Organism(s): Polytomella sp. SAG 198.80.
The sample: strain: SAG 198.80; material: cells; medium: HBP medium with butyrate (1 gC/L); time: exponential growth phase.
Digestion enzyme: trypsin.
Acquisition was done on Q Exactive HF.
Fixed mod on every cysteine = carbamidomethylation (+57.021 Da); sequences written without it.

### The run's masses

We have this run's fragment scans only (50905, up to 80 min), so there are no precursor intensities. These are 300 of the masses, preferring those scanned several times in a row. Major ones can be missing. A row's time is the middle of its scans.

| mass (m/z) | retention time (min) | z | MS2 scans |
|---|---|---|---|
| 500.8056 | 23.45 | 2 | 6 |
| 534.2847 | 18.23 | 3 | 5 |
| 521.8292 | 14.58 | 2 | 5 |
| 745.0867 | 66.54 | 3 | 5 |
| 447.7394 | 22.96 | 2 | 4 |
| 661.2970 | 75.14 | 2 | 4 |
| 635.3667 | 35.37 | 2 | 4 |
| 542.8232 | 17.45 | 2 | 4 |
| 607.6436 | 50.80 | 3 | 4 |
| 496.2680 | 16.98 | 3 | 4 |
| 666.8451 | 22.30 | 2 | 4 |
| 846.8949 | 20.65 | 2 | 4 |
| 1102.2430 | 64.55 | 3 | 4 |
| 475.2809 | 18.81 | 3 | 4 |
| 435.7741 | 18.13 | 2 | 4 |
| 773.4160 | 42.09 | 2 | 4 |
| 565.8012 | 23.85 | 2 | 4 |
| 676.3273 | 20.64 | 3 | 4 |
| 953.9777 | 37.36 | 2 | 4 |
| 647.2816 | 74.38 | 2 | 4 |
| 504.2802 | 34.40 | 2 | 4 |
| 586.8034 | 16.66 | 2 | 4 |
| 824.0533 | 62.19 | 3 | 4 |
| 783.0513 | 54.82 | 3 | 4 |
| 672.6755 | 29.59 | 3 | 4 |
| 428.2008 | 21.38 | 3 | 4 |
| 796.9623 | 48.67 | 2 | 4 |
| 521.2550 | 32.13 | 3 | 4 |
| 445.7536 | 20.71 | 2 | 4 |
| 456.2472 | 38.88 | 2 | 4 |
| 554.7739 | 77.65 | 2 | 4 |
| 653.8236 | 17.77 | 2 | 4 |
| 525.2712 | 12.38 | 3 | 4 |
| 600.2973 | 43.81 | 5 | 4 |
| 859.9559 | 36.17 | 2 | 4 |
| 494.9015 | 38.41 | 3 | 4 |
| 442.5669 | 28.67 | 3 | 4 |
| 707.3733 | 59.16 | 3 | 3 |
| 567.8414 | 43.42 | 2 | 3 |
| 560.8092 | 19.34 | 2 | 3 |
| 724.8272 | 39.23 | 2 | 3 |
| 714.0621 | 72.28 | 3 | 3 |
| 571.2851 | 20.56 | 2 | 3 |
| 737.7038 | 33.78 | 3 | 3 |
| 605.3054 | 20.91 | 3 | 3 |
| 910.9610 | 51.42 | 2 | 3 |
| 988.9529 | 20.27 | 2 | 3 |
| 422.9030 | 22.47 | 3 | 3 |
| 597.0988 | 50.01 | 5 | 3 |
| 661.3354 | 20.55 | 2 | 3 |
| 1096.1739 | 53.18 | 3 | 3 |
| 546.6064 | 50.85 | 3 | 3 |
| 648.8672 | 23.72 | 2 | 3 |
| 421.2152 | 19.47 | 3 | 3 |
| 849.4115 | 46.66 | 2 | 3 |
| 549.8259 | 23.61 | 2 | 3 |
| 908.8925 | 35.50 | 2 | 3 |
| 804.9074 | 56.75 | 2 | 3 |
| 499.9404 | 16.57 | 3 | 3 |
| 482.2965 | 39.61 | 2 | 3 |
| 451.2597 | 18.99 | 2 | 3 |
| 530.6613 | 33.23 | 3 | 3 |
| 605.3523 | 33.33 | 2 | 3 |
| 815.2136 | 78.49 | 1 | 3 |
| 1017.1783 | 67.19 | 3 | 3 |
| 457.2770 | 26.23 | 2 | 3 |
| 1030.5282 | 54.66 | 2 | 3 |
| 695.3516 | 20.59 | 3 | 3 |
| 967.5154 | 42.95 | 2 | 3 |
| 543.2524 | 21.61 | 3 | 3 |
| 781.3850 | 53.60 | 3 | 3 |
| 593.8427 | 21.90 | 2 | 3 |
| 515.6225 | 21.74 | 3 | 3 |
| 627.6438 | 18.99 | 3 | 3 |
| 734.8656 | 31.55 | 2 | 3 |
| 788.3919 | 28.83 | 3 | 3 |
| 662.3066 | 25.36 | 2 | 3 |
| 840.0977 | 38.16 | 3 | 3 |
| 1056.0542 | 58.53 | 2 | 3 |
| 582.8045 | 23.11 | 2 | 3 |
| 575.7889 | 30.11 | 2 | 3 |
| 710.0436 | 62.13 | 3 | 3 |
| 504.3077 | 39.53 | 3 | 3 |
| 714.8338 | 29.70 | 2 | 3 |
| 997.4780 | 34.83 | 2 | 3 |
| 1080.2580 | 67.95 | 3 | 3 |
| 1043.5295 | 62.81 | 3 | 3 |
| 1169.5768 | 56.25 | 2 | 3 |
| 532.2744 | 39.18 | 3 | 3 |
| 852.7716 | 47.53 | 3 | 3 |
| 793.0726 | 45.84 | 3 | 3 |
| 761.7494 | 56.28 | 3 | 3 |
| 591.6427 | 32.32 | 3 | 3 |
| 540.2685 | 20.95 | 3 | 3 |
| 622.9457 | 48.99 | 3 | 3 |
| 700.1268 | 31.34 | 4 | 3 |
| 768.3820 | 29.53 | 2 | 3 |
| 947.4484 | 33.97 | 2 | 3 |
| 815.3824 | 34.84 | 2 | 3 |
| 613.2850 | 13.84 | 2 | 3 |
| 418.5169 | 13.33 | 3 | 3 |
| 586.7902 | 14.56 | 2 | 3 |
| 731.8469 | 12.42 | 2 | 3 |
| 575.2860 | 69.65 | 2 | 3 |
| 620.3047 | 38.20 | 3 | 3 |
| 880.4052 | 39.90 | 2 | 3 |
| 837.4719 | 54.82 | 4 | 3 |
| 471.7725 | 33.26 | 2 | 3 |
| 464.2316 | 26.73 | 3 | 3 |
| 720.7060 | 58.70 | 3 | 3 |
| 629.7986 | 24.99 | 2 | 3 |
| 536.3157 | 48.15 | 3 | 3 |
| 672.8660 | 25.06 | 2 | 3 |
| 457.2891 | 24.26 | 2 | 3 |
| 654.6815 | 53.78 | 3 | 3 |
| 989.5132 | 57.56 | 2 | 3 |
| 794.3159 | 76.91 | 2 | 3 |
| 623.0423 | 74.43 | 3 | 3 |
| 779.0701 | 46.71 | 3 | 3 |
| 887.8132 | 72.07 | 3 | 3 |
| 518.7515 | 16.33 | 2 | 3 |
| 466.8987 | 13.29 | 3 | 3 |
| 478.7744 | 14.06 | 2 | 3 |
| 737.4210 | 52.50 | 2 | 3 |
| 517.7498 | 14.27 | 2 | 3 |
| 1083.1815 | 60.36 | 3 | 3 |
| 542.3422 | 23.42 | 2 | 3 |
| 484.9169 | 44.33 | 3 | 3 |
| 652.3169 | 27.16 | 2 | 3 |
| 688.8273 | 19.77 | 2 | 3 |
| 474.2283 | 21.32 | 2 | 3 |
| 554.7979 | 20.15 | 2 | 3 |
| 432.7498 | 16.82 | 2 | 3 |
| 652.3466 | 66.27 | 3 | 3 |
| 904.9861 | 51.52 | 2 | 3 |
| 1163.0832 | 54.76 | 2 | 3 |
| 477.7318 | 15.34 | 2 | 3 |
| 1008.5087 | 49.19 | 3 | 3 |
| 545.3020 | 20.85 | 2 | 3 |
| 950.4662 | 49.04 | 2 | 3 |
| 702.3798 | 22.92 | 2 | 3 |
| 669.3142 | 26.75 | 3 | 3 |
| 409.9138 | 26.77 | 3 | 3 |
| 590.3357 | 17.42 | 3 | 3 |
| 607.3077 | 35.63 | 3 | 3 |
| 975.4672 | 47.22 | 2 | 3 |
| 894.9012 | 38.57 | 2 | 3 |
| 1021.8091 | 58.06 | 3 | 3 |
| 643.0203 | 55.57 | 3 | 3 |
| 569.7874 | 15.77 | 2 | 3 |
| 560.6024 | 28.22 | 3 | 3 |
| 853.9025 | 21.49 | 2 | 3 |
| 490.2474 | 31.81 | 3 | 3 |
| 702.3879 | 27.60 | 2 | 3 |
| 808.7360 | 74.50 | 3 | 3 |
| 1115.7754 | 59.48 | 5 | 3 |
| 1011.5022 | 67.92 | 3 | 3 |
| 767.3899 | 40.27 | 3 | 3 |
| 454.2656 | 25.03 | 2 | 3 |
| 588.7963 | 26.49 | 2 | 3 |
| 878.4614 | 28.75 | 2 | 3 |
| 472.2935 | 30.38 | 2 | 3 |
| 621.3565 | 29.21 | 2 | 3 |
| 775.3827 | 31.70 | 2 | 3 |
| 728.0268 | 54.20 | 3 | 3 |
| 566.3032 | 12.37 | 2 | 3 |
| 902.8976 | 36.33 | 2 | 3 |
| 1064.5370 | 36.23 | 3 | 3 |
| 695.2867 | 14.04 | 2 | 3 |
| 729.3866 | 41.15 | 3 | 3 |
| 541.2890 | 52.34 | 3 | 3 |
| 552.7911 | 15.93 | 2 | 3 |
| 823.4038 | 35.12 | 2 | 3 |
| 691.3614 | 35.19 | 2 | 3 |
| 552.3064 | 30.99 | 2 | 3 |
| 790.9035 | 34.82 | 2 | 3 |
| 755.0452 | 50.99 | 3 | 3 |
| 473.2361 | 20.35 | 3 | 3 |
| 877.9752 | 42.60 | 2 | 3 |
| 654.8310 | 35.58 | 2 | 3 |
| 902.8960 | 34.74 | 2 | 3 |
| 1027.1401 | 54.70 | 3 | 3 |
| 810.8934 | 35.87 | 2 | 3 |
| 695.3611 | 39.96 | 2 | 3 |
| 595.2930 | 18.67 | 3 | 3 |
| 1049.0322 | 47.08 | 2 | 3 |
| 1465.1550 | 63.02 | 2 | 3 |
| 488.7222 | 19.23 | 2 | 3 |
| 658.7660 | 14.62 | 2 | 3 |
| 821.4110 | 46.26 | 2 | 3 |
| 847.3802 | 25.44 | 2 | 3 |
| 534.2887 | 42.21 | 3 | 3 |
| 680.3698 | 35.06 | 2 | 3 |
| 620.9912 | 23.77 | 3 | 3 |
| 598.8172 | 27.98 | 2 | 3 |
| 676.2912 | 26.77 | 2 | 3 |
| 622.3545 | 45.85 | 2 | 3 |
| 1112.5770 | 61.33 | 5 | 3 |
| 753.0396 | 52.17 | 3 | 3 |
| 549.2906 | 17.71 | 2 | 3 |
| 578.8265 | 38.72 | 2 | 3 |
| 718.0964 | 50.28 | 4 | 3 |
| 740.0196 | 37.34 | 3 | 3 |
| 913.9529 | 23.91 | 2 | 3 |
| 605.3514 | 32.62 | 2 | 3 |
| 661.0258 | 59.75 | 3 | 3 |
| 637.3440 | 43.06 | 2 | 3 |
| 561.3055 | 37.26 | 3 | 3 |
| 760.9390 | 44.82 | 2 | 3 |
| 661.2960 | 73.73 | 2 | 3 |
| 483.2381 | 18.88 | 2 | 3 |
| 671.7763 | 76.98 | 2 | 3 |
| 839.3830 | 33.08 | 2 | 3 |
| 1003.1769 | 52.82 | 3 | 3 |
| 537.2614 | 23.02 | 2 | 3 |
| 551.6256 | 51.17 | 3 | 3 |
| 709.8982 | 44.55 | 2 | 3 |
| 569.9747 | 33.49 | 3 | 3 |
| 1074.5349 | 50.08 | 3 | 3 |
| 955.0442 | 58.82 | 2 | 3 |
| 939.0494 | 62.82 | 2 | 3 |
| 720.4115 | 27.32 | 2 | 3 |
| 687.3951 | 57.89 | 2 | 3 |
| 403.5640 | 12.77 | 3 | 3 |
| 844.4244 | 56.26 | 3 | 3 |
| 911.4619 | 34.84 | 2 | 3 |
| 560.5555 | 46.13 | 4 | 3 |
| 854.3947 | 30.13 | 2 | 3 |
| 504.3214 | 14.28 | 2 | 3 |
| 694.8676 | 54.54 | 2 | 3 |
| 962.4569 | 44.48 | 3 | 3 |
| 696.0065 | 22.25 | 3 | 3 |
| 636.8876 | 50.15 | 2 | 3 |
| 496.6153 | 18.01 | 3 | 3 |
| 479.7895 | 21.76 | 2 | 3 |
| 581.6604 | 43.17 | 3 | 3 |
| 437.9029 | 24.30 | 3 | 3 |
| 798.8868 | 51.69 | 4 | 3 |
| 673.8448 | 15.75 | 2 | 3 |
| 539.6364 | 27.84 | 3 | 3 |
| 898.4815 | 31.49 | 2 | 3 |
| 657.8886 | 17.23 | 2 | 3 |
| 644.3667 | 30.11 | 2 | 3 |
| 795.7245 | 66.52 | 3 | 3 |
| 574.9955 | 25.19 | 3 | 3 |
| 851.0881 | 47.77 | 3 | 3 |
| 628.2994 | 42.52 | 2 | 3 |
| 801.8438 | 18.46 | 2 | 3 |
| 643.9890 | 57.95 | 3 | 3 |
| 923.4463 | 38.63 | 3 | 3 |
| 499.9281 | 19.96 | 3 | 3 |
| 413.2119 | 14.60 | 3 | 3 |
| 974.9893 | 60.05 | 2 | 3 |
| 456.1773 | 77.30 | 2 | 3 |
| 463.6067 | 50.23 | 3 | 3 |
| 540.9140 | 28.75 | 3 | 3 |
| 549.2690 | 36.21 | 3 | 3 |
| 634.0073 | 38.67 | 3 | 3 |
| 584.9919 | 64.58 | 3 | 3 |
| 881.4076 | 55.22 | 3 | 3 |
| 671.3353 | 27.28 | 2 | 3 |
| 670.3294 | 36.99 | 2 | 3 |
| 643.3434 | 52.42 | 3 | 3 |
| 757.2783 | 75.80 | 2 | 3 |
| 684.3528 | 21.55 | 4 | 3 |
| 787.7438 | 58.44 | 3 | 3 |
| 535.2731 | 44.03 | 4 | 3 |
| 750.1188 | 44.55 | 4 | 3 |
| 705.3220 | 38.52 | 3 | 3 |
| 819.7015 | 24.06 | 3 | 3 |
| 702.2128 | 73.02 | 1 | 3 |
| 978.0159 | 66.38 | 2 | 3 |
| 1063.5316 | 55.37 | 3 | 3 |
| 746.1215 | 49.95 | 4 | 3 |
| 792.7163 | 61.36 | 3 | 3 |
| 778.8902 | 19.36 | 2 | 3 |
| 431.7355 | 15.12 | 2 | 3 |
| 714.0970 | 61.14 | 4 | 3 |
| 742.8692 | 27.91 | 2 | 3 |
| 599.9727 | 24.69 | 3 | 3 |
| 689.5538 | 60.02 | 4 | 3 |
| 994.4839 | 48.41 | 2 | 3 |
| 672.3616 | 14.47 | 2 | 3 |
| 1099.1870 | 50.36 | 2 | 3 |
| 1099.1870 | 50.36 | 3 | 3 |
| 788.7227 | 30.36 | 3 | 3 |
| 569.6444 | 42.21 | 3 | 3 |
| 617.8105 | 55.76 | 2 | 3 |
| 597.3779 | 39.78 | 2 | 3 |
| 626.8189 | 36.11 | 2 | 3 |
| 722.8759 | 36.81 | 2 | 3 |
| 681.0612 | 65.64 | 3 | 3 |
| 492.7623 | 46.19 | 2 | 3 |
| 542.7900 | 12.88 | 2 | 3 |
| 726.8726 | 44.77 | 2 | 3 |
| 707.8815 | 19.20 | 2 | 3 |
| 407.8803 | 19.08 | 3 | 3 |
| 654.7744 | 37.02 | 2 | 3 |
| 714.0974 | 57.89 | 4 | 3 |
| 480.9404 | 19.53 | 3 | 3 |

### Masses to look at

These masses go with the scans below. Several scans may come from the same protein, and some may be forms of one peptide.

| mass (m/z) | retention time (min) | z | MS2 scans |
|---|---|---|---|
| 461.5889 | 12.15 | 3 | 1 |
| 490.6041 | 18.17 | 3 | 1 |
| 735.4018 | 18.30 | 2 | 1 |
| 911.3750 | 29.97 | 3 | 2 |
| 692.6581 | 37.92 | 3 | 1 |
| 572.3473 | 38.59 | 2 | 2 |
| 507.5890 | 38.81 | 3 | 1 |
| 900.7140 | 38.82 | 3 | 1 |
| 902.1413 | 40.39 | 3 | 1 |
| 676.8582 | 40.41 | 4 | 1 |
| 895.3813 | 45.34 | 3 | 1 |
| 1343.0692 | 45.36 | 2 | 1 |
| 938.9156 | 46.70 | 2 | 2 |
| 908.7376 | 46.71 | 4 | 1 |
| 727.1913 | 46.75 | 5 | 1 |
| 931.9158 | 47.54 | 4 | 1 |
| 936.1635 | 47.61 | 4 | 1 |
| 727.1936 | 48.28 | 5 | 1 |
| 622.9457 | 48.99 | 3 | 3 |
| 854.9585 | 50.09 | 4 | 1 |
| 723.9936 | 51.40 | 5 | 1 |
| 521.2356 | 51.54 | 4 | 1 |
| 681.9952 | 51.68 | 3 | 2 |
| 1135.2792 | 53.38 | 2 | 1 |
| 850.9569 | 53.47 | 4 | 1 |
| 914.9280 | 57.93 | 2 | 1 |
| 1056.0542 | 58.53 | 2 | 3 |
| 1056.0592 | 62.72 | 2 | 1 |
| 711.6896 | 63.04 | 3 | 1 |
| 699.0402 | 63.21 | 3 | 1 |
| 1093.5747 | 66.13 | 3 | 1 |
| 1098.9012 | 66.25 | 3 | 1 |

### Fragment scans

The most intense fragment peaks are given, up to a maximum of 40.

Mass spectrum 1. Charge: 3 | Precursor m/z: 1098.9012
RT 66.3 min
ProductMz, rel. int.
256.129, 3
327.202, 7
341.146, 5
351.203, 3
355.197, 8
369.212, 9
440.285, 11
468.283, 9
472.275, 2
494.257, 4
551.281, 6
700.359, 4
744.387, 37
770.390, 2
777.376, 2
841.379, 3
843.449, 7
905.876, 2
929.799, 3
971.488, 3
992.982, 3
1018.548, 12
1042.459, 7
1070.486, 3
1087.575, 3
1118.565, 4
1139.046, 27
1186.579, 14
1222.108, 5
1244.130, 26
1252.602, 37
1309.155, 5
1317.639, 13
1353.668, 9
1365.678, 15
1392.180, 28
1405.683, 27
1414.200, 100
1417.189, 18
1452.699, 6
Best candidate: LPSAVPGGEPIPEGLLWLLMTNQVPTAEQAK + a potassium ion in place of a proton (+37.956 Da) (site open)
Estimated confidence: 40%
Assigned peaks: 1414.200 is y26(2+); 744.387 is y7; 1405.683 is y26-17(2+); 1139.046 is y20(2+); 1244.130 is y22(2+); 1365.678 is y25(2+); 1186.579 is y11; 1317.639 is y12; 1018.548 is b11; 440.285 is a5; 369.212 is b4; 468.283 is b5; 355.197 is PSAV internal; 843.449 is y8; 1452.699 is b15; 551.281 is PGGEPI internal; 341.146 is PGGE internal; 256.129 is PSA internal; 351.203 is b4-18

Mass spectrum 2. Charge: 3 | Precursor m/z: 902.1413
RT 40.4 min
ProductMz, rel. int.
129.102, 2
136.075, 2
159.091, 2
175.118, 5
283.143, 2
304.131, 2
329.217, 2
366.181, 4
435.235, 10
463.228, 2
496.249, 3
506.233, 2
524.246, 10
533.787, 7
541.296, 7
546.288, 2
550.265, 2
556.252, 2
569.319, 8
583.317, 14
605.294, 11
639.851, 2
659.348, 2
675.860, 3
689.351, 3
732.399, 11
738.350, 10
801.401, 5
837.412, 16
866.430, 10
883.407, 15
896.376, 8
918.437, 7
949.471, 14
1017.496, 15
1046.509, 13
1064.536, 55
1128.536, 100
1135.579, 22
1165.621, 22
Best candidate: SKIPEHVFQVINALPTSTHPM(+15.99)TQL
Estimated confidence: 90%
Assigned peaks: 1128.536 is y10; 1064.536 is y10-64; 1165.621 is b10; 583.317 is b10(2+); 605.294 is y5; 732.399 is b13(2+); 738.350 is PEHVFQ internal; 524.246 is PTSTH internal; 866.430 is y8-64; 533.787 is b9(2+); 541.296 is y5-64; 463.228 is PEHV internal; 639.851 is b11(2+); 329.217 is b3; 556.252 is y10-17(2+)

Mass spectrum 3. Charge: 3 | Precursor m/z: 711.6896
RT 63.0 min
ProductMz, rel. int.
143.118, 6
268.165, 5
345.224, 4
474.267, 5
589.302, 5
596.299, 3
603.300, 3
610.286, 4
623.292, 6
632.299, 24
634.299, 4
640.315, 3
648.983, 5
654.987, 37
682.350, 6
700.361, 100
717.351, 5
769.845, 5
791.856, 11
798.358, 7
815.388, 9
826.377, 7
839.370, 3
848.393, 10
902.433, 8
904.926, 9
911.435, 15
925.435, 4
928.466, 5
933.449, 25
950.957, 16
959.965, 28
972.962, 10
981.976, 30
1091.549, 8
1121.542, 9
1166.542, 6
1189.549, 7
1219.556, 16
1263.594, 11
Best candidate: no reliable match

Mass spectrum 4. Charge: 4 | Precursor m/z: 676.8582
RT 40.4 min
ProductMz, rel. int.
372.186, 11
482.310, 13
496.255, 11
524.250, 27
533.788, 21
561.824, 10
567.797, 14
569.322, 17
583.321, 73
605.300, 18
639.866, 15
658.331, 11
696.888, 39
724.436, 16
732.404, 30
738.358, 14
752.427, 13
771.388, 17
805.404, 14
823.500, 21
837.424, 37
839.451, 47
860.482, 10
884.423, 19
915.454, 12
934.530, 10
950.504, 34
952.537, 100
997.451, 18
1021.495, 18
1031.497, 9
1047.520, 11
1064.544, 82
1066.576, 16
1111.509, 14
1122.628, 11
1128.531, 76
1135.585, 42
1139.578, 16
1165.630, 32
Same neutral mass as scan 2, in a different charge state and at about the same time. Recurring here: scan 2's b9(2+), b10, b10(2+), b11(2+), b13(2+), y5 and y10.
Best candidate: SKIPEHVFQVINALPTSTHPM(+15.99)TQL
Estimated confidence: 90%
Assigned peaks: 1064.544 is y10-64; 1128.531 is y10; 583.321 is b10(2+); 696.888 is b12(2+); 1165.630 is b10; 732.404 is b13(2+); 524.250 is PTSTH internal; 533.788 is b9(2+); 605.300 is y5; 1066.576 is b9; 639.866 is b11(2+); 1111.509 is y10-17; 738.358 is PEHVFQ internal; 1031.497 is y9

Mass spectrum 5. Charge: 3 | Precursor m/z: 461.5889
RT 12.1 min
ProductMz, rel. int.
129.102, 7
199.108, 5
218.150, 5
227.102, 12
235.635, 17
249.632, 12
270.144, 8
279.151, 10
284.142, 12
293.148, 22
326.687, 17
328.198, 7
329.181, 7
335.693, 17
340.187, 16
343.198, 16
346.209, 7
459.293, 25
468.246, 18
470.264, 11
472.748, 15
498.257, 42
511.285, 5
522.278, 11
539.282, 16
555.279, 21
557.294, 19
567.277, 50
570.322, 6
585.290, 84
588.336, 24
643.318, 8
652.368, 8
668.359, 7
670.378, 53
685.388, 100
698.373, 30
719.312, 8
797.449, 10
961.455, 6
Best candidate: FRGHSIPELQAK
Estimated confidence: 99%
Assigned peaks: 685.388 is y6; 585.290 is b5; 670.378 is a6; 567.277 is b5-18; 498.257 is b4; 698.373 is b6; 459.293 is y4; 588.336 is y5; 293.148 is b5(2+); 557.294 is a5; 468.246 is PELQ internal; 343.198 is y6(2+); 340.187 is IPE internal; 539.282 is PELQA internal; 227.102 is PE internal; 284.142 is b5-18(2+); 249.632 is b4(2+); 470.264 is a4; 329.181 is y3-17; 346.209 is y3; 328.198 is y3-18; 668.359 is y6-17; 129.102 is y1-18; 570.322 is y5-18; 199.108 is PE-28 internal; 218.150 is y2

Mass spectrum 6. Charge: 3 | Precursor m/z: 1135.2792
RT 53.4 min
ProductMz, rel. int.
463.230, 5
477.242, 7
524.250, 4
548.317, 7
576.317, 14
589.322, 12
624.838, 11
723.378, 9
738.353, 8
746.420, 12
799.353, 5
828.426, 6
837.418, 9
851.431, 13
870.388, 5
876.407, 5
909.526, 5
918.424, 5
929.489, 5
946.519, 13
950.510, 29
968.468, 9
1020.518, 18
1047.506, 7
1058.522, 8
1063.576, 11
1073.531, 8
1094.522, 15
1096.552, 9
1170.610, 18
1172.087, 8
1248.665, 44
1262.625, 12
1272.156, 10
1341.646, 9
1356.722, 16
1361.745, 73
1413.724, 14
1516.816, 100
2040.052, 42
Best candidate: IPEHVFQVINALPTSTHPMTQLSIGVMALQK as its M+3 isotope
Estimated confidence: 90%
Assigned peaks: 1516.816 is y14; 1361.745 is b12; 1248.665 is b11; 2040.052 is y19; 950.510 is b8; 1020.518 is y19(2+); 1356.722 is b25(2+); 576.317 is b5; 851.431 is b7; 589.322 is b10(2+); 746.420 is y7; 1063.576 is b9; 624.838 is b11(2+); 723.378 is b6; 738.353 is PEHVFQ internal; 477.242 is b4; 548.317 is a5; 463.230 is PEHV internal

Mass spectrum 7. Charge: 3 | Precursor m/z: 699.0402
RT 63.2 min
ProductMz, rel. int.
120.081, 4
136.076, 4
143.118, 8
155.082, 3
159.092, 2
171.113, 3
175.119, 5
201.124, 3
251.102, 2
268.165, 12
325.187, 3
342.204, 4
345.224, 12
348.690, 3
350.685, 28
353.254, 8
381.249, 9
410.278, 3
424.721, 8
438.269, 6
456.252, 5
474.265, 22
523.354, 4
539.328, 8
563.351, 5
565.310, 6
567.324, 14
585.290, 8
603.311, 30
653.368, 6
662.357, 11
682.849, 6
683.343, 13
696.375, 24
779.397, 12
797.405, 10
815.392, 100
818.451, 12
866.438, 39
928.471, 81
Best candidate: GIPGLLWETSLLDPEEGIR
Estimated confidence: 99%
Assigned peaks: 815.392 is y7; 928.471 is y8; 603.311 is y5; 350.685 is y6(2+); 696.375 is PGLLWE internal; 474.265 is y4; 567.324 is PGLLW internal; 683.343 is y6-17; 268.165 is b3; 345.224 is y3; 381.249 is IPGL internal; 143.118 is a2; 438.269 is b5; 175.119 is y1; 456.252 is y4-18; 342.204 is LLD internal; 171.113 is b2; 325.187 is b4; 201.124 is SL internal; 155.082 is PG internal; 410.278 is a5; 159.092 is W immonium

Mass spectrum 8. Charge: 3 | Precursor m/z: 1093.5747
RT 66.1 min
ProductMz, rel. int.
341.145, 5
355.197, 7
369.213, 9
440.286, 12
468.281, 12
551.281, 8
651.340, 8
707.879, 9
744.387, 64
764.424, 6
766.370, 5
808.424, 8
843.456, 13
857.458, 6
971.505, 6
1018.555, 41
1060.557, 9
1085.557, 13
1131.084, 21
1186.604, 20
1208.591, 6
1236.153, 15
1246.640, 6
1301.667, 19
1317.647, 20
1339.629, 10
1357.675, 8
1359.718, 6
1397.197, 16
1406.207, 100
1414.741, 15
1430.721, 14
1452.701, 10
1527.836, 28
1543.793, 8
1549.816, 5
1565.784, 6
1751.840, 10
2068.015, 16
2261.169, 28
Best candidate: no confident match

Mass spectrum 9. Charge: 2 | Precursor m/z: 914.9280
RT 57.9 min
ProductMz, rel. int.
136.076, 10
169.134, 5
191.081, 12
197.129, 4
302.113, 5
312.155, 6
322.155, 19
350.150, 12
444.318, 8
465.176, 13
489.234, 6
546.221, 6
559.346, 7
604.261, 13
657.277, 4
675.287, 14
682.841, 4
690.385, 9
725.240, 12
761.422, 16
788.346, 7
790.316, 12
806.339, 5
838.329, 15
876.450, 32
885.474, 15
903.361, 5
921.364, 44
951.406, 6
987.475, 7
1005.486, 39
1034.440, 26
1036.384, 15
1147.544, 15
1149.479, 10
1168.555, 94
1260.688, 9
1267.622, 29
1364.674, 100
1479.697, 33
Best candidate: YWDPVYEDAMDLIAK
Estimated confidence: 99%
Assigned peaks: 1364.674 is y12; 1168.555 is y10; 1005.486 is y9; 1479.697 is y13; 876.450 is y8; 1267.622 is y11; 322.155 is a2; 761.422 is y7; 604.261 is PVYED internal; 465.176 is b3; 350.150 is b2; 136.076 is Y immonium; 690.385 is y6; 444.318 is y4; 559.346 is y5; 987.475 is y9-18; 312.155 is DPV internal; 489.234 is PVYE internal; 169.134 is PV-28 internal; 302.113 is WD internal; 197.129 is PV internal; 682.841 is y12(2+)

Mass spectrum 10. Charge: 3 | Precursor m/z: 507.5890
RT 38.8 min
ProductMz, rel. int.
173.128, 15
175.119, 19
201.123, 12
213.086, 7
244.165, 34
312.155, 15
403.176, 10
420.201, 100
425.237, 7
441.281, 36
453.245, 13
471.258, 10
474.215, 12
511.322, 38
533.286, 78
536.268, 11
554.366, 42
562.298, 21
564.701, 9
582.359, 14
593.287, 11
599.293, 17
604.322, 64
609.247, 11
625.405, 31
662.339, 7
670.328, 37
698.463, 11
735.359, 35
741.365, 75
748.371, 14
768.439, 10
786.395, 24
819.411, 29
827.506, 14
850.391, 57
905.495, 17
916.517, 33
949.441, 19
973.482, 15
Best candidate: SLGNVTVDMAIGGMR
Estimated confidence: 99%
Assigned peaks: 420.201 is y4; 533.286 is y5; 604.322 is y6; 850.391 is y8; 735.359 is y7; 786.395 is b8; 175.119 is y1; 173.128 is a2; 453.245 is b5-18; 201.123 is b2; 403.176 is y4-17; 471.258 is b5

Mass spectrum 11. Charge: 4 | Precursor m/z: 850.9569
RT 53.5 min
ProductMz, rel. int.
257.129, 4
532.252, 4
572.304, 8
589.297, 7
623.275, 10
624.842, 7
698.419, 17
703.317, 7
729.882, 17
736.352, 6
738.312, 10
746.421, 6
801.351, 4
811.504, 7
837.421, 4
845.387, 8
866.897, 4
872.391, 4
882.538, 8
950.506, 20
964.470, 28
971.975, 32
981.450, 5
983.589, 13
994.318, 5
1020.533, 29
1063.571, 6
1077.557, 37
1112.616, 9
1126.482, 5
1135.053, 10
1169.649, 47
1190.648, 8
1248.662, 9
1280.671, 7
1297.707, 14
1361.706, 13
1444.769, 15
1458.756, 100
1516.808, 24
Best candidate: IPEHVFQVINALPTSTHPMTQLSIGVMALQK
Estimated confidence: 60%
Assigned peaks: 1169.649 is y11-18; 1020.533 is y19(2+); 1516.808 is y14; 950.506 is b8; 1112.616 is y21(2+); 1248.662 is b11; 624.842 is b11(2+); 746.421 is y7
Likely also present: LQPGNILLLDFDEGR (2+), giving 623.275 is y5; 964.470 is y8; 1077.557 is y9; 1361.706 is y12; 1458.756 is y13

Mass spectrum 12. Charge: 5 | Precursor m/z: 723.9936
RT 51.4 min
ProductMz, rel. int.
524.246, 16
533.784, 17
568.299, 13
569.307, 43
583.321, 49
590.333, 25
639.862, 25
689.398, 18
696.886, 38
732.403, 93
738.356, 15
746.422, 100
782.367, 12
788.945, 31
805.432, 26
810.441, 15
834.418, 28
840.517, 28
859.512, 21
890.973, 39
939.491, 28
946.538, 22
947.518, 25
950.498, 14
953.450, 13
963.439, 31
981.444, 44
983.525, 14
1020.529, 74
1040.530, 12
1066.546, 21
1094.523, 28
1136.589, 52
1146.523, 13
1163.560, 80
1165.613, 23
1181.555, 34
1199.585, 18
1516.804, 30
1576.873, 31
Relative to scan 4, the neutral mass is about 911.53 Da heavier. Recurring here: that scan's b9(2+), b10(2+), b11(2+), b12(2+) and b13(2+). Shifted by that mass: that scan's y5 to 1516.804 (y14 here).
Best candidate: SKIPEHVFQVINALPTSTHPMTQLSIGVMALQK
Estimated confidence: 90%
Assigned peaks: 746.422 is y7; 732.403 is b13(2+); 1020.529 is y19(2+); 583.321 is b10(2+); 696.886 is b12(2+); 788.945 is b14(2+); 1576.873 is b14; 1516.804 is y14; 590.333 is y5; 639.862 is b11(2+); 946.538 is y9; 859.512 is y8; 689.398 is y6; 533.784 is b9(2+); 524.246 is PTSTH internal; 738.356 is PEHVFQ internal

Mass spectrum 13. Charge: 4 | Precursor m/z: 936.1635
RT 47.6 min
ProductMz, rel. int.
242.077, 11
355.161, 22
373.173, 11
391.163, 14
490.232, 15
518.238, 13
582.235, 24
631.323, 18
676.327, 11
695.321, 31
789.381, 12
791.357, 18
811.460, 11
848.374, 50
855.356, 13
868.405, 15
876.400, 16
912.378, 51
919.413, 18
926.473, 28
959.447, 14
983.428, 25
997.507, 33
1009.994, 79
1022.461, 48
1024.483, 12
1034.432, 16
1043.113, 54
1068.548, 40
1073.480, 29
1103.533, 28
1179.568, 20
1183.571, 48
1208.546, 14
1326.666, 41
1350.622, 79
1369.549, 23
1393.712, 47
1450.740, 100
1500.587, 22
Best candidate: N(+0.98)GSIIEPDSKLDWAANLSHQMGYDDAGCIEM(+15.99)MR
Estimated confidence: 45%
Alternatives: N(+0.98)GSIIEPDSKLDWAANLSHQMGYDDAGCIEMM(+15.99)R, 45%
Same sequence; the site is what is uncertain.
Assigned peaks (best match): 1043.113 is y27(3+); 912.378 is y7; 848.374 is y7-64; 1183.571 is b22(2+); 695.321 is y5; 983.428 is y8; 582.235 is y4; 1369.549 is y12-64; 355.161 is b4-18; 919.413 is y8-64; 631.323 is y5-64; 791.357 is y6-64; 855.356 is y6; 518.238 is y4-64; 789.381 is b22(3+); 1024.483 is b10-18; 242.077 is b3-18; 373.173 is b4

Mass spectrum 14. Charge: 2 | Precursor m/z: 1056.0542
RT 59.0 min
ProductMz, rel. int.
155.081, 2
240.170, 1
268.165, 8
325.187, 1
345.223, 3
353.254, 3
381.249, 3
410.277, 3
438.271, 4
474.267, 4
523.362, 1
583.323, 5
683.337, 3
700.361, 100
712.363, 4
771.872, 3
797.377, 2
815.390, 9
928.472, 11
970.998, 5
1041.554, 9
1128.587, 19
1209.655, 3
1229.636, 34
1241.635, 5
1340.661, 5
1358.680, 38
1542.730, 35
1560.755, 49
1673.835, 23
Against scan 7, the neutral mass is about 16.00 Da heavier. The peaks in common include scan 7's b3, b4, b5, y3, y4, y7 and y8.
Best candidate: GIPGLLW(+15.99)ETSLLDPEEGIR
Estimated confidence: 90%
Assigned peaks: 700.361 is y6; 1560.755 is y13; 1358.680 is y12; 1542.730 is y13-18; 1229.636 is y11; 1673.835 is y14; 1128.587 is y10; 928.472 is y8; 815.390 is y7; 1041.554 is y9; 268.165 is b3; 1340.661 is y12-18; 583.323 is PGLLW(+15.99) internal; 970.998 is y17(2+); 712.363 is PGLLW(+15.99)E internal; 438.271 is b5; 474.267 is y4; 381.249 is IPGL internal; 771.872 is y13-18(2+); 410.277 is a5; 345.223 is y3; 683.337 is y6-17; 797.377 is y7-18; 155.081 is PG internal; 325.187 is b4; 240.170 is a3

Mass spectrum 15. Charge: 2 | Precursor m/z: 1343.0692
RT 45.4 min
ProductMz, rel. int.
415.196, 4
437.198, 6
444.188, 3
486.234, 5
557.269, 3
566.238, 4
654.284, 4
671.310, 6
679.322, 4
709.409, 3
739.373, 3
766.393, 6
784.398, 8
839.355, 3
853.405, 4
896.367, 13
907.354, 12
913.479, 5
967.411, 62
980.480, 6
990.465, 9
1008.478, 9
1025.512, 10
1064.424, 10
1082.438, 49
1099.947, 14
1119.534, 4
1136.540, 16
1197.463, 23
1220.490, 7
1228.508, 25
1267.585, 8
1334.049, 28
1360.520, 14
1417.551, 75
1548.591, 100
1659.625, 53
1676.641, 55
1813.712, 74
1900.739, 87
Best candidate: LDWAANLSHQMGYDDAGCIEMMR as its M+1 isotope
Estimated confidence: 99%
Assigned peaks: 1548.591 is y13; 1900.739 is y16; 1417.551 is y12; 1813.712 is y15; 967.411 is y8; 1676.641 is y14; 1659.625 is y14-17; 1082.438 is y9; 1334.049 is prec-17(2+); 1228.508 is y21(2+); 1197.463 is y10; 1136.540 is b10; 1360.520 is y11; 1099.947 is y19(2+); 896.367 is y7; 907.354 is y15(2+); 1064.424 is y18(2+); 990.465 is b9-18; 1008.478 is b9; 1267.585 is b11; 784.398 is b7; 671.310 is b6; 437.198 is y3; 766.393 is b7-18; 486.234 is b4; 853.405 is b8-18; 566.238 is y4; 679.322 is y5; 415.196 is b3; 654.284 is b6-17; 557.269 is b5; 839.355 is y6; 444.188 is DWAA internal

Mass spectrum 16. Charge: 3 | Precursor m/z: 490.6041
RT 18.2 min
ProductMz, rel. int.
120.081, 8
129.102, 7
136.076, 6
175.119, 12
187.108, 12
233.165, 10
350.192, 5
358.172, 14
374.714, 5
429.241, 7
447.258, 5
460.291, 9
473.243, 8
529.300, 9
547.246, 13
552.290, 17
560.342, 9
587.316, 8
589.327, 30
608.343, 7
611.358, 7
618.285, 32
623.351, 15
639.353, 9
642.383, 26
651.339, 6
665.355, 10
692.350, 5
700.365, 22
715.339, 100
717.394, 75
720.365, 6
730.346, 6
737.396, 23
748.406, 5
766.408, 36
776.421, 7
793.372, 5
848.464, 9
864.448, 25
Best candidate: KTVAELIPAEQDR
Estimated confidence: 99%
Assigned peaks: 715.339 is y6; 618.285 is y5; 642.383 is b6; 358.172 is y6(2+); 547.246 is y4; 175.119 is y1; 529.300 is b5

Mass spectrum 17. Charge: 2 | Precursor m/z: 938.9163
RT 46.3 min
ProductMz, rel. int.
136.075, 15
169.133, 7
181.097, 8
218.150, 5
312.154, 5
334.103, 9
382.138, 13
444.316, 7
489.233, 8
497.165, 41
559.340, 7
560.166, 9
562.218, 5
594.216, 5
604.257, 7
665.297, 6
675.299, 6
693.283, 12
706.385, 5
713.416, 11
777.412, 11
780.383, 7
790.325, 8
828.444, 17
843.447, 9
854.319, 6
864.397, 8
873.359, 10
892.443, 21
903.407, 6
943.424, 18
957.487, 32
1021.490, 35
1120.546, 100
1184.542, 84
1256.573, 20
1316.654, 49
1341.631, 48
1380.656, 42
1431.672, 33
Best candidate: YW(+31.99)DPVYEDAM(+15.99)DLIAK
Estimated confidence: 90%
Assigned peaks: 1120.546 is y10-64; 1184.542 is y10; 1380.656 is y12; 497.165 is b3; 1021.490 is y9; 957.487 is y9-64; 892.443 is y8; 828.444 is y8-64; 136.075 is Y immonium; 382.138 is b2; 693.283 is b5; 777.412 is y7; 713.416 is y7-64; 334.103 is W(+31.99)D internal; 489.233 is PVYE internal; 604.257 is PVYED internal; 444.316 is y4; 559.340 is y5; 675.299 is PVYEDA internal; 218.150 is y2; 594.216 is b4; 706.385 is y6; 312.154 is DPV internal

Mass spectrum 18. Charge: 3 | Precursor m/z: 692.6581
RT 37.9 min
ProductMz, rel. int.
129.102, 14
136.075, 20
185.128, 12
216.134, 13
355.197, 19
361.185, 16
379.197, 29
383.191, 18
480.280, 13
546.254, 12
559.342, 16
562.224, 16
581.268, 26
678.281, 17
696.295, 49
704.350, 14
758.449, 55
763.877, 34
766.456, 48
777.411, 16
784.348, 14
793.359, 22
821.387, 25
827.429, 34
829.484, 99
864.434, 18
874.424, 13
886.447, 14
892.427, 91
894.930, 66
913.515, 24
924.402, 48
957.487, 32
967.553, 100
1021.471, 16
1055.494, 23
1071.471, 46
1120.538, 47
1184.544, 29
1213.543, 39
Compared with scan 17, the neutral mass is about 199.13 Da heavier. Recurring here: scan 17's y5, y7 and y9. Shifted by that mass: that scan's b2 to 581.268 (b4 here), b3 to 696.295 (b5 here), b4 to 793.359 (b6 here), b5 to 892.427 (b7 here).
Best candidate: SKYW(+15.99)DPVYEDAM(+15.99)DLIAK
Estimated confidence: 90%
Assigned peaks: 892.427 is b7; 696.295 is b5; 957.487 is y9-64; 379.197 is b3; 1184.544 is b9; 581.268 is b4; 1055.494 is b8; 793.359 is b6; 136.075 is Y immonium; 678.281 is b5-18; 1021.471 is y9; 361.185 is b3-18; 559.342 is y5; 777.411 is y7; 129.102 is y1-18; 216.134 is b2; 874.424 is b7-18

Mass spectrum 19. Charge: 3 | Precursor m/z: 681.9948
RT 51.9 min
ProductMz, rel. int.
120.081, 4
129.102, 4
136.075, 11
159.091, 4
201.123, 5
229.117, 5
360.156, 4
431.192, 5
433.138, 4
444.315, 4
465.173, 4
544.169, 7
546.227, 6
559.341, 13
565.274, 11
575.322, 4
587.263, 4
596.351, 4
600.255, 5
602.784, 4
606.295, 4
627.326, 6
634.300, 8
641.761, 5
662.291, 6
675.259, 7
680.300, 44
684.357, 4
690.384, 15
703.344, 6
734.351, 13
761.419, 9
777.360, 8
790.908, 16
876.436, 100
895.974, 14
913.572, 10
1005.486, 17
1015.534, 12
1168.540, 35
Relative to scan 9, this peptide measures about 215.12 Da heavier. Shared peaks include that scan's y4, y5, y6, y7 and y9. Moved by the same mass: scan 9's b2 to 565.274 (b4 here), b3 to 680.300 (b5 here).
Best candidate: SKYWDPVYEDAMDLIAK
Estimated confidence: 99%
Assigned peaks: 680.300 is b5; 1168.540 is b9; 1005.486 is y9; 690.384 is y6; 559.341 is y5; 136.075 is Y immonium; 565.274 is b4; 761.419 is y7; 777.360 is b6; 662.291 is b5-18; 229.117 is DL internal; 431.192 is AMDL internal; 201.123 is y2-17; 129.102 is y1-18; 360.156 is MDL internal; 433.138 is DAMD internal; 444.315 is y4; 465.173 is YWD internal; 159.091 is W immonium

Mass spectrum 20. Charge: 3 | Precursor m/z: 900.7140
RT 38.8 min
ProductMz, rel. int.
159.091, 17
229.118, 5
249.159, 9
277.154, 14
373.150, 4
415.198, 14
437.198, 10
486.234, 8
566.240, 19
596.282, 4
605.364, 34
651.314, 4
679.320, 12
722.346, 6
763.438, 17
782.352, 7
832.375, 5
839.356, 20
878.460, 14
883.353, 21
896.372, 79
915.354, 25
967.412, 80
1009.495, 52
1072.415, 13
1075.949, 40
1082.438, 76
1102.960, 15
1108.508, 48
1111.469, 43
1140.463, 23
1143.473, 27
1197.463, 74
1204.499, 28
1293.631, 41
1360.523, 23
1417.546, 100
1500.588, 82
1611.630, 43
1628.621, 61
Best candidate: LDWAANLSHQM(+15.99)GYDDAGCIEMMR
Estimated confidence: 99%
Assigned peaks: 1417.546 is y12; 1500.588 is y13-64; 967.412 is y8; 896.372 is y7; 1082.438 is y9; 1197.463 is y10; 1111.469 is y20-64(2+); 1143.473 is y20(2+); 915.354 is y15(2+); 1360.523 is y11; 883.353 is y15-64(2+); 839.356 is y6; 566.240 is y4; 159.091 is W immonium; 415.198 is b3; 679.320 is y5; 437.198 is y3; 486.234 is b4; 229.118 is b2; 373.150 is DWA internal

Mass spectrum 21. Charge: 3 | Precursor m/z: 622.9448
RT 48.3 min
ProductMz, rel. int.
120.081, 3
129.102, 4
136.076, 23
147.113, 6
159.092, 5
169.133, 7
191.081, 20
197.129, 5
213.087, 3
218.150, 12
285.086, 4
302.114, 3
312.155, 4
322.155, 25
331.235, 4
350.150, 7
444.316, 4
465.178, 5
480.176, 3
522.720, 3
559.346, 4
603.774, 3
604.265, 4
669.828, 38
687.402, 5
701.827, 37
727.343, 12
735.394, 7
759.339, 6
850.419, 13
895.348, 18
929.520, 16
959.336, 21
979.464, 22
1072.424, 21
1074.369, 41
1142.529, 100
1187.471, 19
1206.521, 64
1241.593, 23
Relative to scan 17, this peptide measures about 10.01 Da lighter. The peaks in common include that scan's y2, y4 and y5.
Best candidate: YWDPVYEDAM(+15.99)DLIAK, carrying a sodium ion in place of a proton (+21.982 Da) at an undetermined site
Estimated confidence: 90%
Assigned peaks: 1142.529 is y10-64; 1206.521 is y10; 669.828 is y12-64(2+); 701.827 is y12(2+); 322.155 is a2; 136.076 is Y immonium; 979.464 is y9-64; 218.150 is y2; 727.343 is y13-64(2+); 350.150 is b2; 759.339 is y13(2+); 147.113 is y1; 159.092 is W immonium; 465.178 is b3; 444.316 is y4; 129.102 is y1-18; 312.155 is DPV internal; 331.235 is y3; 559.346 is y5; 603.774 is y10(2+)

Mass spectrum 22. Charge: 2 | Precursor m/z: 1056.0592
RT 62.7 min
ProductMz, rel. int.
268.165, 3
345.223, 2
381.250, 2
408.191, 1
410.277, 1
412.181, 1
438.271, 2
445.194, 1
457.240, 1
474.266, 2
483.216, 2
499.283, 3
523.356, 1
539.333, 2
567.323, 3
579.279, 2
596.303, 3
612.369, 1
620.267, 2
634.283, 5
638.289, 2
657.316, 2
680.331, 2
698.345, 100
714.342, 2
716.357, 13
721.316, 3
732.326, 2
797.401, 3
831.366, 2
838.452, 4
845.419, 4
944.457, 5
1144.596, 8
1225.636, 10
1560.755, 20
Best candidate: GIPGLLWETSLLDP(+15.99)EEGIR
Estimated confidence: 40%
Assigned peaks: 698.345 is y6-18; 1560.755 is y13; 716.357 is y6; 1144.596 is y10; 944.457 is y8; 268.165 is b3; 381.250 is IPGL internal; 438.271 is b5; 474.266 is y4; 345.223 is y3; 457.240 is y4-17; 410.277 is a5

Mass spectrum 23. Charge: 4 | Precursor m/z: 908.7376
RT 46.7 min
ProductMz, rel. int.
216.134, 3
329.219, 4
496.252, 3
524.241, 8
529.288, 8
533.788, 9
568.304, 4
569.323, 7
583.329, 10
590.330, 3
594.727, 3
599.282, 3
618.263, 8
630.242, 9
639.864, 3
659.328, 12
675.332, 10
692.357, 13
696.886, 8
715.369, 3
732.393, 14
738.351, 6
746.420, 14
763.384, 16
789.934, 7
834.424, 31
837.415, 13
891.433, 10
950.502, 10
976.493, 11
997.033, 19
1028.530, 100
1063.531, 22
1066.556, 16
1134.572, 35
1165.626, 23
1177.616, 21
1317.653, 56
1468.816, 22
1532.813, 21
Against scan 12, the neutral mass is about 15.99 Da heavier. The peaks in common include scan 12's b9(2+), b10(2+), b11(2+), b12(2+), b13(2+), y5 and y7. Shifted by that mass, divided by the ion's charge: scan 12's y14 to 1532.813, y19(2+) to 1028.530.
Best candidate: SKIPEHVFQVINALPTSTHPM(+15.99)TQLSIGVMALQK
Estimated confidence: 90%
Assigned peaks: 1028.530 is y19(2+); 1165.626 is b10; 1468.816 is y14-64; 1177.616 is y22(2+); 1532.813 is y14; 1066.556 is b9; 732.393 is b13(2+); 746.420 is y7; 583.329 is b10(2+); 533.788 is b9(2+); 696.886 is b12(2+); 524.241 is PTSTH internal; 738.351 is PEHVFQ internal; 329.219 is b3; 639.864 is b11(2+); 590.330 is y5; 216.134 is b2

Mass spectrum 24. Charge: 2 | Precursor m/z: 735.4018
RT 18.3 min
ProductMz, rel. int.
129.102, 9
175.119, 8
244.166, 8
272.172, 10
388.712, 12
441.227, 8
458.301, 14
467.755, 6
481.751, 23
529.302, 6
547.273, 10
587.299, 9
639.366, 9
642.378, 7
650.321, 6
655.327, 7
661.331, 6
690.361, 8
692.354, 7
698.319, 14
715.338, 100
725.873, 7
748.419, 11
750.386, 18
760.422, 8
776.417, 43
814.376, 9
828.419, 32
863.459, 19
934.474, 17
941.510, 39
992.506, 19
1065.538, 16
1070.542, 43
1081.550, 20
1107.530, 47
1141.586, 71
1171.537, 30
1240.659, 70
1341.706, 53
Same neutral mass as scan 16, in a different charge state and at about the same time. Recurring here: that scan's b5, b6, y1 and y6.
Best candidate: KTVAELIPAEQDR
Estimated confidence: 99%
Assigned peaks: 715.338 is y6; 1141.586 is y10; 1240.659 is y11; 1341.706 is y12; 1070.542 is y9; 941.510 is y8; 828.419 is y7; 698.319 is y6-17; 175.119 is y1; 642.378 is b6; 529.302 is b5

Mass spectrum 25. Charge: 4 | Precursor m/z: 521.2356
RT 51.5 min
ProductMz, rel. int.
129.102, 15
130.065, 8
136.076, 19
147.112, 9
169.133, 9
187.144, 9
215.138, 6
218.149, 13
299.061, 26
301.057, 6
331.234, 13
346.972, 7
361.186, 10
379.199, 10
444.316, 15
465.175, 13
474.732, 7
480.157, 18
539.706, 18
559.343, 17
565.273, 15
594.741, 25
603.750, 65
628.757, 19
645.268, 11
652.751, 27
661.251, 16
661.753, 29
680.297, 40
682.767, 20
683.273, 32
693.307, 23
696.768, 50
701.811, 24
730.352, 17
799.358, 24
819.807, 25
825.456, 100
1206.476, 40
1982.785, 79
Relative to scan 19, the neutral mass is about 37.95 Da heavier. Shared peaks include scan 19's b4, b5, y4 and y5. Shifted by that mass: scan 19's b9 to 1206.476.
Best candidate: SKYWDPVYEDAMDLIAK with a calcium ion in place of two protons (+37.947 Da) (unlocalised)
Estimated confidence: 90%
Assigned peaks: 603.750 is b9(2+); 696.768 is b11(2+); 680.297 is b5; 1206.476 is b9; 652.751 is b10-17(2+); 594.741 is b9-18(2+); 819.807 is b13(2+); 701.811 is y12(2+); 693.307 is y12-17(2+); 136.076 is Y immonium; 559.343 is y5; 661.251 is b10(2+); 565.273 is b4; 129.102 is y1-18; 444.316 is y4; 218.149 is y2; 465.175 is YWD internal; 331.234 is y3; 361.186 is b3-18; 379.199 is b3; 147.112 is y1

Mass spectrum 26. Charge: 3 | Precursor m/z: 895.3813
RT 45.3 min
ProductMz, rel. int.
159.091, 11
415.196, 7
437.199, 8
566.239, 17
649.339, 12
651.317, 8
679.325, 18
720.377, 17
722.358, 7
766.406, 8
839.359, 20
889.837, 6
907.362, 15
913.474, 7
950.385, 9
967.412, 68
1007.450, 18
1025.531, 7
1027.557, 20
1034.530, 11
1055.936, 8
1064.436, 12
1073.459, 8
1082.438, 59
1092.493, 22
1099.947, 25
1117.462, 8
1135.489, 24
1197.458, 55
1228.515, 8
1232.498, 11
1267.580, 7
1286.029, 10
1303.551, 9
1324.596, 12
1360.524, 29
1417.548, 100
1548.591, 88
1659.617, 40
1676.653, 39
Relative to scan 20, this peptide measures about 16.00 Da lighter. Recurring here: that scan's y4, y5, y6, y8, y9, y10, y11 and y12. Moved by the same mass, divided by the ion's charge: that scan's y15(2+) to 907.362, y20(2+) to 1135.489.
Best candidate: LDWAANLSHQMGYDDAGCIEMMR
Estimated confidence: 99%
Assigned peaks: 1417.548 is y12; 1548.591 is y13; 967.412 is y8; 1082.438 is y9; 1197.458 is y10; 1659.617 is y14-17; 1676.653 is y14; 1360.524 is y11; 1099.947 is y19(2+); 1135.489 is y20(2+); 839.359 is y6; 679.325 is y5; 566.239 is y4; 907.362 is y15(2+); 1064.436 is y18(2+); 1324.596 is b12; 159.091 is W immonium; 1286.029 is y22(2+); 950.385 is y8-17; 1055.936 is y18-17(2+); 1228.515 is y21(2+); 437.199 is y3; 415.196 is b3; 1267.580 is b11

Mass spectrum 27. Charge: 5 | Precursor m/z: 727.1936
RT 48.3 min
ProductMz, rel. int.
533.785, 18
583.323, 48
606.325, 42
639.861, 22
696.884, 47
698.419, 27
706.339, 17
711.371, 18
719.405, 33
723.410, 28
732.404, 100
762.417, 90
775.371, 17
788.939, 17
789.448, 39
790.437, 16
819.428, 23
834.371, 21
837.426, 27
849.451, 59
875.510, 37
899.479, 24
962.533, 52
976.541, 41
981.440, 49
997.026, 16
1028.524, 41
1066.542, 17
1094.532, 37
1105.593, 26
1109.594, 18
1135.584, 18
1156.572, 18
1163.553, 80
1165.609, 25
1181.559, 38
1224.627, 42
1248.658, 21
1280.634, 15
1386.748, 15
Same neutral mass as scan 23, in a different charge state, but 2 min later. A modification may sit on another residue here, which would move the fragments between the two sites. The peaks in common include scan 23's b9(2+), b10(2+), b11(2+), b12(2+), b13(2+) and y19(2+).
Best candidate: SKIPEHVFQVINALPTSTHPMTQLSIGVM(+15.99)ALQK
Estimated confidence: 90%
Assigned peaks: 732.404 is b13(2+); 762.417 is y7; 962.533 is y9; 583.323 is b10(2+); 696.884 is b12(2+); 606.325 is y5; 1028.524 is y19(2+); 875.510 is y8; 723.410 is b13-18(2+); 698.419 is y7-64; 639.861 is b11(2+); 533.785 is b9(2+); 788.939 is b14(2+)

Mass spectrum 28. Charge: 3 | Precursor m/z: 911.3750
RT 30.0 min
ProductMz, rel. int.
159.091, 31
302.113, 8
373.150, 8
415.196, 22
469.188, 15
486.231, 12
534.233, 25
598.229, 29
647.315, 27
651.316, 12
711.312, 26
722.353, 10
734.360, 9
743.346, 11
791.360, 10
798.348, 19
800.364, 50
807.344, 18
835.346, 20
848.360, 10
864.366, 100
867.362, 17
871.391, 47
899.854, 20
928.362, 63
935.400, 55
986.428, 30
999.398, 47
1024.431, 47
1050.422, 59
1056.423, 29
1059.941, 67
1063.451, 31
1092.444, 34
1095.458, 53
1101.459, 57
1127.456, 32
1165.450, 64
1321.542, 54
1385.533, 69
Best candidate: LDWAANLSHQM(+15.99)GYDDAGCIEMM(+31.99)R
Estimated confidence: 20%
Alternatives: LDWAANLSHQM(+15.99)GYDDAGCIEM(+31.99)MR, 20%
Same sequence; the site is what is uncertain.
Assigned peaks (best match): 928.362 is y7; 999.398 is y8; 159.091 is W immonium; 598.229 is y4; 711.312 is y5; 415.196 is b3; 867.362 is b15(2+); 469.188 is y3; 486.231 is b4; 373.150 is DWA internal

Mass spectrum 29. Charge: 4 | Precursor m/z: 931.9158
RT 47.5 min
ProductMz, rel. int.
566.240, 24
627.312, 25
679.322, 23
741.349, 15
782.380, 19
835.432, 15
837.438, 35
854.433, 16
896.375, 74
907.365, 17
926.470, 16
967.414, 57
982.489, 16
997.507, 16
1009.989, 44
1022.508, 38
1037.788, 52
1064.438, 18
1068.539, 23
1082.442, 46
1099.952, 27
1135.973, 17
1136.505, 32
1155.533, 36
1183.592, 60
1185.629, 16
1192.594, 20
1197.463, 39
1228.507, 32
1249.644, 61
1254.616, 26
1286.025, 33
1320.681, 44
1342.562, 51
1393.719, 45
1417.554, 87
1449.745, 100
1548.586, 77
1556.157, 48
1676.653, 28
Against scan 26, the neutral mass is about 1040.51 Da heavier. Recurring here: scan 26's y12, y13, y14, y15(2+), y18(2+), y19(2+), y21(2+) and y22(2+).
Best candidate: NGSIIEPDSKLDWAANLSHQMGYDDAGCIEMMR
Estimated confidence: 99%
Assigned peaks: 1417.554 is y12; 1548.586 is y13; 896.375 is y7; 967.414 is y8; 1037.788 is y27(3+); 1342.562 is y23(2+); 1556.157 is y27(2+); 1082.442 is y9; 1197.463 is y10; 1286.025 is y22(2+); 1228.507 is y21(2+); 1676.653 is y14; 1099.952 is y19(2+); 566.240 is y4; 679.322 is y5; 1064.438 is y18(2+); 907.365 is y15(2+)

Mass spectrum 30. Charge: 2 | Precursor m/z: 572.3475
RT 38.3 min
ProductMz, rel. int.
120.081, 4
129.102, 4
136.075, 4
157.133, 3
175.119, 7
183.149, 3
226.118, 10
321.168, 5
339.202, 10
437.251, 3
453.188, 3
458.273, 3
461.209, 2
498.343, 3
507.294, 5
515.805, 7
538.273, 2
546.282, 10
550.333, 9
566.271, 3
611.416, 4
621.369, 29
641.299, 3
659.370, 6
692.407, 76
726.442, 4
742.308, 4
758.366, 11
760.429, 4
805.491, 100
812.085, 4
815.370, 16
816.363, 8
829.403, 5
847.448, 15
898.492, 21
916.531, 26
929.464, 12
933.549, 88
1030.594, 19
Best candidate: LPQLAAIVYR
Estimated confidence: 99%
Assigned peaks: 805.491 is y7; 933.549 is y8; 692.407 is y6; 621.369 is y5; 916.531 is y8-17; 1030.594 is y9; 226.118 is PQ internal; 339.202 is b3; 550.333 is y4; 515.805 is y9(2+); 175.119 is y1; 507.294 is y9-17(2+); 136.075 is Y immonium; 437.251 is y3; 183.149 is a2

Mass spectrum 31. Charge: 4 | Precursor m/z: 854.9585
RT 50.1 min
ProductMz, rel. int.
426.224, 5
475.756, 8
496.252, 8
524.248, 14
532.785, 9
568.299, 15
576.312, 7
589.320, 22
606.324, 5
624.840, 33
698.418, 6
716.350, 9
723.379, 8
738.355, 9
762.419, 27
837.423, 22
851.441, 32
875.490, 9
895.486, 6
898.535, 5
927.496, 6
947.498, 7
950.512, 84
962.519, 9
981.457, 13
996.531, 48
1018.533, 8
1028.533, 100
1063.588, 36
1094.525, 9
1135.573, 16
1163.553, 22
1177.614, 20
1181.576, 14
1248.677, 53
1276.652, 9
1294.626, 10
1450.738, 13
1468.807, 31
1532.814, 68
Compared with scan 23, this peptide measures about 215.12 Da lighter. Recurring here: that scan's y14 and y19(2+). Shifted by that mass, divided by the ion's charge: that scan's b9 to 851.441 (b7 here), b9(2+) to 426.224 (b7(2+) here), b10 to 950.512 (b8 here), b12(2+) to 589.320 (b10(2+) here), b13(2+) to 624.840 (b11(2+) here).
Best candidate: IPEHVFQVINALPTSTHPMTQLSIGVM(+15.99)ALQK
Estimated confidence: 90%
Assigned peaks: 1028.533 is y19(2+); 950.512 is b8; 1532.814 is y14; 1248.677 is b11; 996.531 is y19-64(2+); 1063.588 is b9; 624.840 is b11(2+); 851.441 is b7; 1468.807 is y14-64; 762.419 is y7; 589.320 is b10(2+); 1177.614 is b10; 524.248 is PTSTH internal; 738.355 is PEHVFQ internal; 875.490 is y8; 962.519 is y9; 475.756 is b8(2+); 723.379 is b6; 576.312 is b5; 698.418 is y7-64; 606.324 is y5; 898.535 is y9-64; 426.224 is b7(2+)

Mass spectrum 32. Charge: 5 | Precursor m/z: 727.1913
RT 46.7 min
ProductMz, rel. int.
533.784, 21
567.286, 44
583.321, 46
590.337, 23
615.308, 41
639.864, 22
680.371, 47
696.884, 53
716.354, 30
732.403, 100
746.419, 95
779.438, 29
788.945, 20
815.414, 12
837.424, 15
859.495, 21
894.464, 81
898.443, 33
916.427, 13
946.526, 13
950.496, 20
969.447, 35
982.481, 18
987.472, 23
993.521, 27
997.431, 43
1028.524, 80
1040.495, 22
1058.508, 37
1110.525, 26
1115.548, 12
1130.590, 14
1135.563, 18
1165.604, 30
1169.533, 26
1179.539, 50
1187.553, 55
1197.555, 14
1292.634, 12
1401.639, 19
The same neutral mass as scan 23, at another charge and at about the same time. The peaks in common include scan 23's b9(2+), b10(2+), b11(2+), b12(2+), b13(2+), y5, y7 and y19(2+).
Best candidate: SKIPEHVFQVINALPTSTHPM(+15.99)TQLSIGVMALQK
Estimated confidence: 90%
Assigned peaks: 732.403 is b13(2+); 746.419 is y7; 1028.524 is y19(2+); 696.884 is b12(2+); 583.321 is b10(2+); 590.337 is y5; 639.864 is b11(2+); 533.784 is b9(2+); 859.495 is y8; 788.945 is b14(2+); 946.526 is y9

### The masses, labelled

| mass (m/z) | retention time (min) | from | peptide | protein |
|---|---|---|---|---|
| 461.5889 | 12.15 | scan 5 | FRGHSIPELQAK | Citrate synthase (A0A6U0X887) |
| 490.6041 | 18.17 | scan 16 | KTVAELIPAEQDR | Citrate synthase (A0A6U0X887) |
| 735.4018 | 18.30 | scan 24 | KTVAELIPAEQDR | Citrate synthase (A0A6U0X887) |
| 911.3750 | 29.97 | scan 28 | LDWAANLSHQM(+15.99)GYDDAGCIEMM(+31.99)R (only a guess) | Citrate synthase (A0A6U0X887), if the peptide is right |
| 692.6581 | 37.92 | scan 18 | SKYW(+15.99)DPVYEDAM(+15.99)DLIAK | Citrate synthase (A0A6U0X887) |
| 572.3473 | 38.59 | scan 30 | LPQLAAIVYR | Citrate synthase (A0A6U0X887) |
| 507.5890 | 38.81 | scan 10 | SLGNVTVDMAIGGMR | Citrate synthase (A0A6U0X887) |
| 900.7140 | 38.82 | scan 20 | LDWAANLSHQM(+15.99)GYDDAGCIEMMR | Citrate synthase (A0A6U0X887) |
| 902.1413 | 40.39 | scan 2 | SKIPEHVFQVINALPTSTHPM(+15.99)TQL | Citrate synthase (A0A6U0X887) |
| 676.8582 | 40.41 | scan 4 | SKIPEHVFQVINALPTSTHPM(+15.99)TQL | Citrate synthase (A0A6U0X887) |
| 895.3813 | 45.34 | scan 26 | LDWAANLSHQMGYDDAGCIEMMR | Citrate synthase (A0A6U0X887) |
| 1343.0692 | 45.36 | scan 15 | LDWAANLSHQMGYDDAGCIEMMR as its M+1 isotope | Citrate synthase (A0A6U0X887) |
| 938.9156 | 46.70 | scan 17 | YW(+31.99)DPVYEDAM(+15.99)DLIAK | Citrate synthase (A0A6U0X887) |
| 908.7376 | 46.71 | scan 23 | SKIPEHVFQVINALPTSTHPM(+15.99)TQLSIGVMALQK | Citrate synthase (A0A6U0X887) |
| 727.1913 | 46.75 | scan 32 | SKIPEHVFQVINALPTSTHPM(+15.99)TQLSIGVMALQK | Citrate synthase (A0A6U0X887) |
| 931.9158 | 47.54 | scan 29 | NGSIIEPDSKLDWAANLSHQMGYDDAGCIEMMR | Citrate synthase (A0A6U0X887) |
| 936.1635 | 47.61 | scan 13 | N(+0.98)GSIIEPDSKLDWAANLSHQMGYDDAGCIEM(+15.99)MR (site uncertain) | Citrate synthase (A0A6U0X887) |
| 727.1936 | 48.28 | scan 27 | SKIPEHVFQVINALPTSTHPMTQLSIGVM(+15.99)ALQK | Citrate synthase (A0A6U0X887) |
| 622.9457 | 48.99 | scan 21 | YWDPVYEDAM(+15.99)DLIAK and a sodium ion in place of a proton (+21.982 Da), position not fixed by the fragments | Citrate synthase (A0A6U0X887) |
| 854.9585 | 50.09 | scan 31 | IPEHVFQVINALPTSTHPMTQLSIGVM(+15.99)ALQK | Citrate synthase (A0A6U0X887) |
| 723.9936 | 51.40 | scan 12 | SKIPEHVFQVINALPTSTHPMTQLSIGVMALQK | Citrate synthase (A0A6U0X887) |
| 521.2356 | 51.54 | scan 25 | SKYWDPVYEDAMDLIAK, carrying a calcium ion in place of two protons (+37.947 Da) at an undetermined site | Citrate synthase (A0A6U0X887) |
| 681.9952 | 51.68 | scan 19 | SKYWDPVYEDAMDLIAK | Citrate synthase (A0A6U0X887) |
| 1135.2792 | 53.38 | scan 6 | IPEHVFQVINALPTSTHPMTQLSIGVMALQK as its M+3 isotope | Citrate synthase (A0A6U0X887) |
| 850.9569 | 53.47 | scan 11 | IPEHVFQVINALPTSTHPMTQLSIGVMALQK (uncertain) | Citrate synthase (A0A6U0X887), if the peptide is right |
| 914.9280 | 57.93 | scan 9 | YWDPVYEDAMDLIAK | Citrate synthase (A0A6U0X887) |
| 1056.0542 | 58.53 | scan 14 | GIPGLLW(+15.99)ETSLLDPEEGIR | Citrate synthase (A0A6U0X887) |
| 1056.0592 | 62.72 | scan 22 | GIPGLLWETSLLDP(+15.99)EEGIR (only a guess) | Citrate synthase (A0A6U0X887), if the peptide is right |
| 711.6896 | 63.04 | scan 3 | not assigned | - |
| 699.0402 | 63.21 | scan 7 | GIPGLLWETSLLDPEEGIR | Citrate synthase (A0A6U0X887) |
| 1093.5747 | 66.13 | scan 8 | not assigned | - |
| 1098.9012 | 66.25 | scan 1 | LPSAVPGGEPIPEGLLWLLMTNQVPTAEQAK plus a potassium ion in place of a proton (+37.956 Da), site not determined (only a guess) | Citrate synthase (A0A6U0X887), if the peptide is right |

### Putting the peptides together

- Scans 2, 4, 5, 6, 7, 9, 10, 12, 13, 14, 15, 16, 17, 18, 19, 20, 21, 23, 24, 25, 26, 27, 29, 30, 31 and 32: 12 peptides of Citrate synthase (PPAR00522_LOCUS15355, A0A6U0X887, Polytomella parva). These scans cover residues 37-49, 61-106, 147-179, 194-220 and 225-257 of its 463 residues. Scans 1, 11, 22 and 28 may belong here too.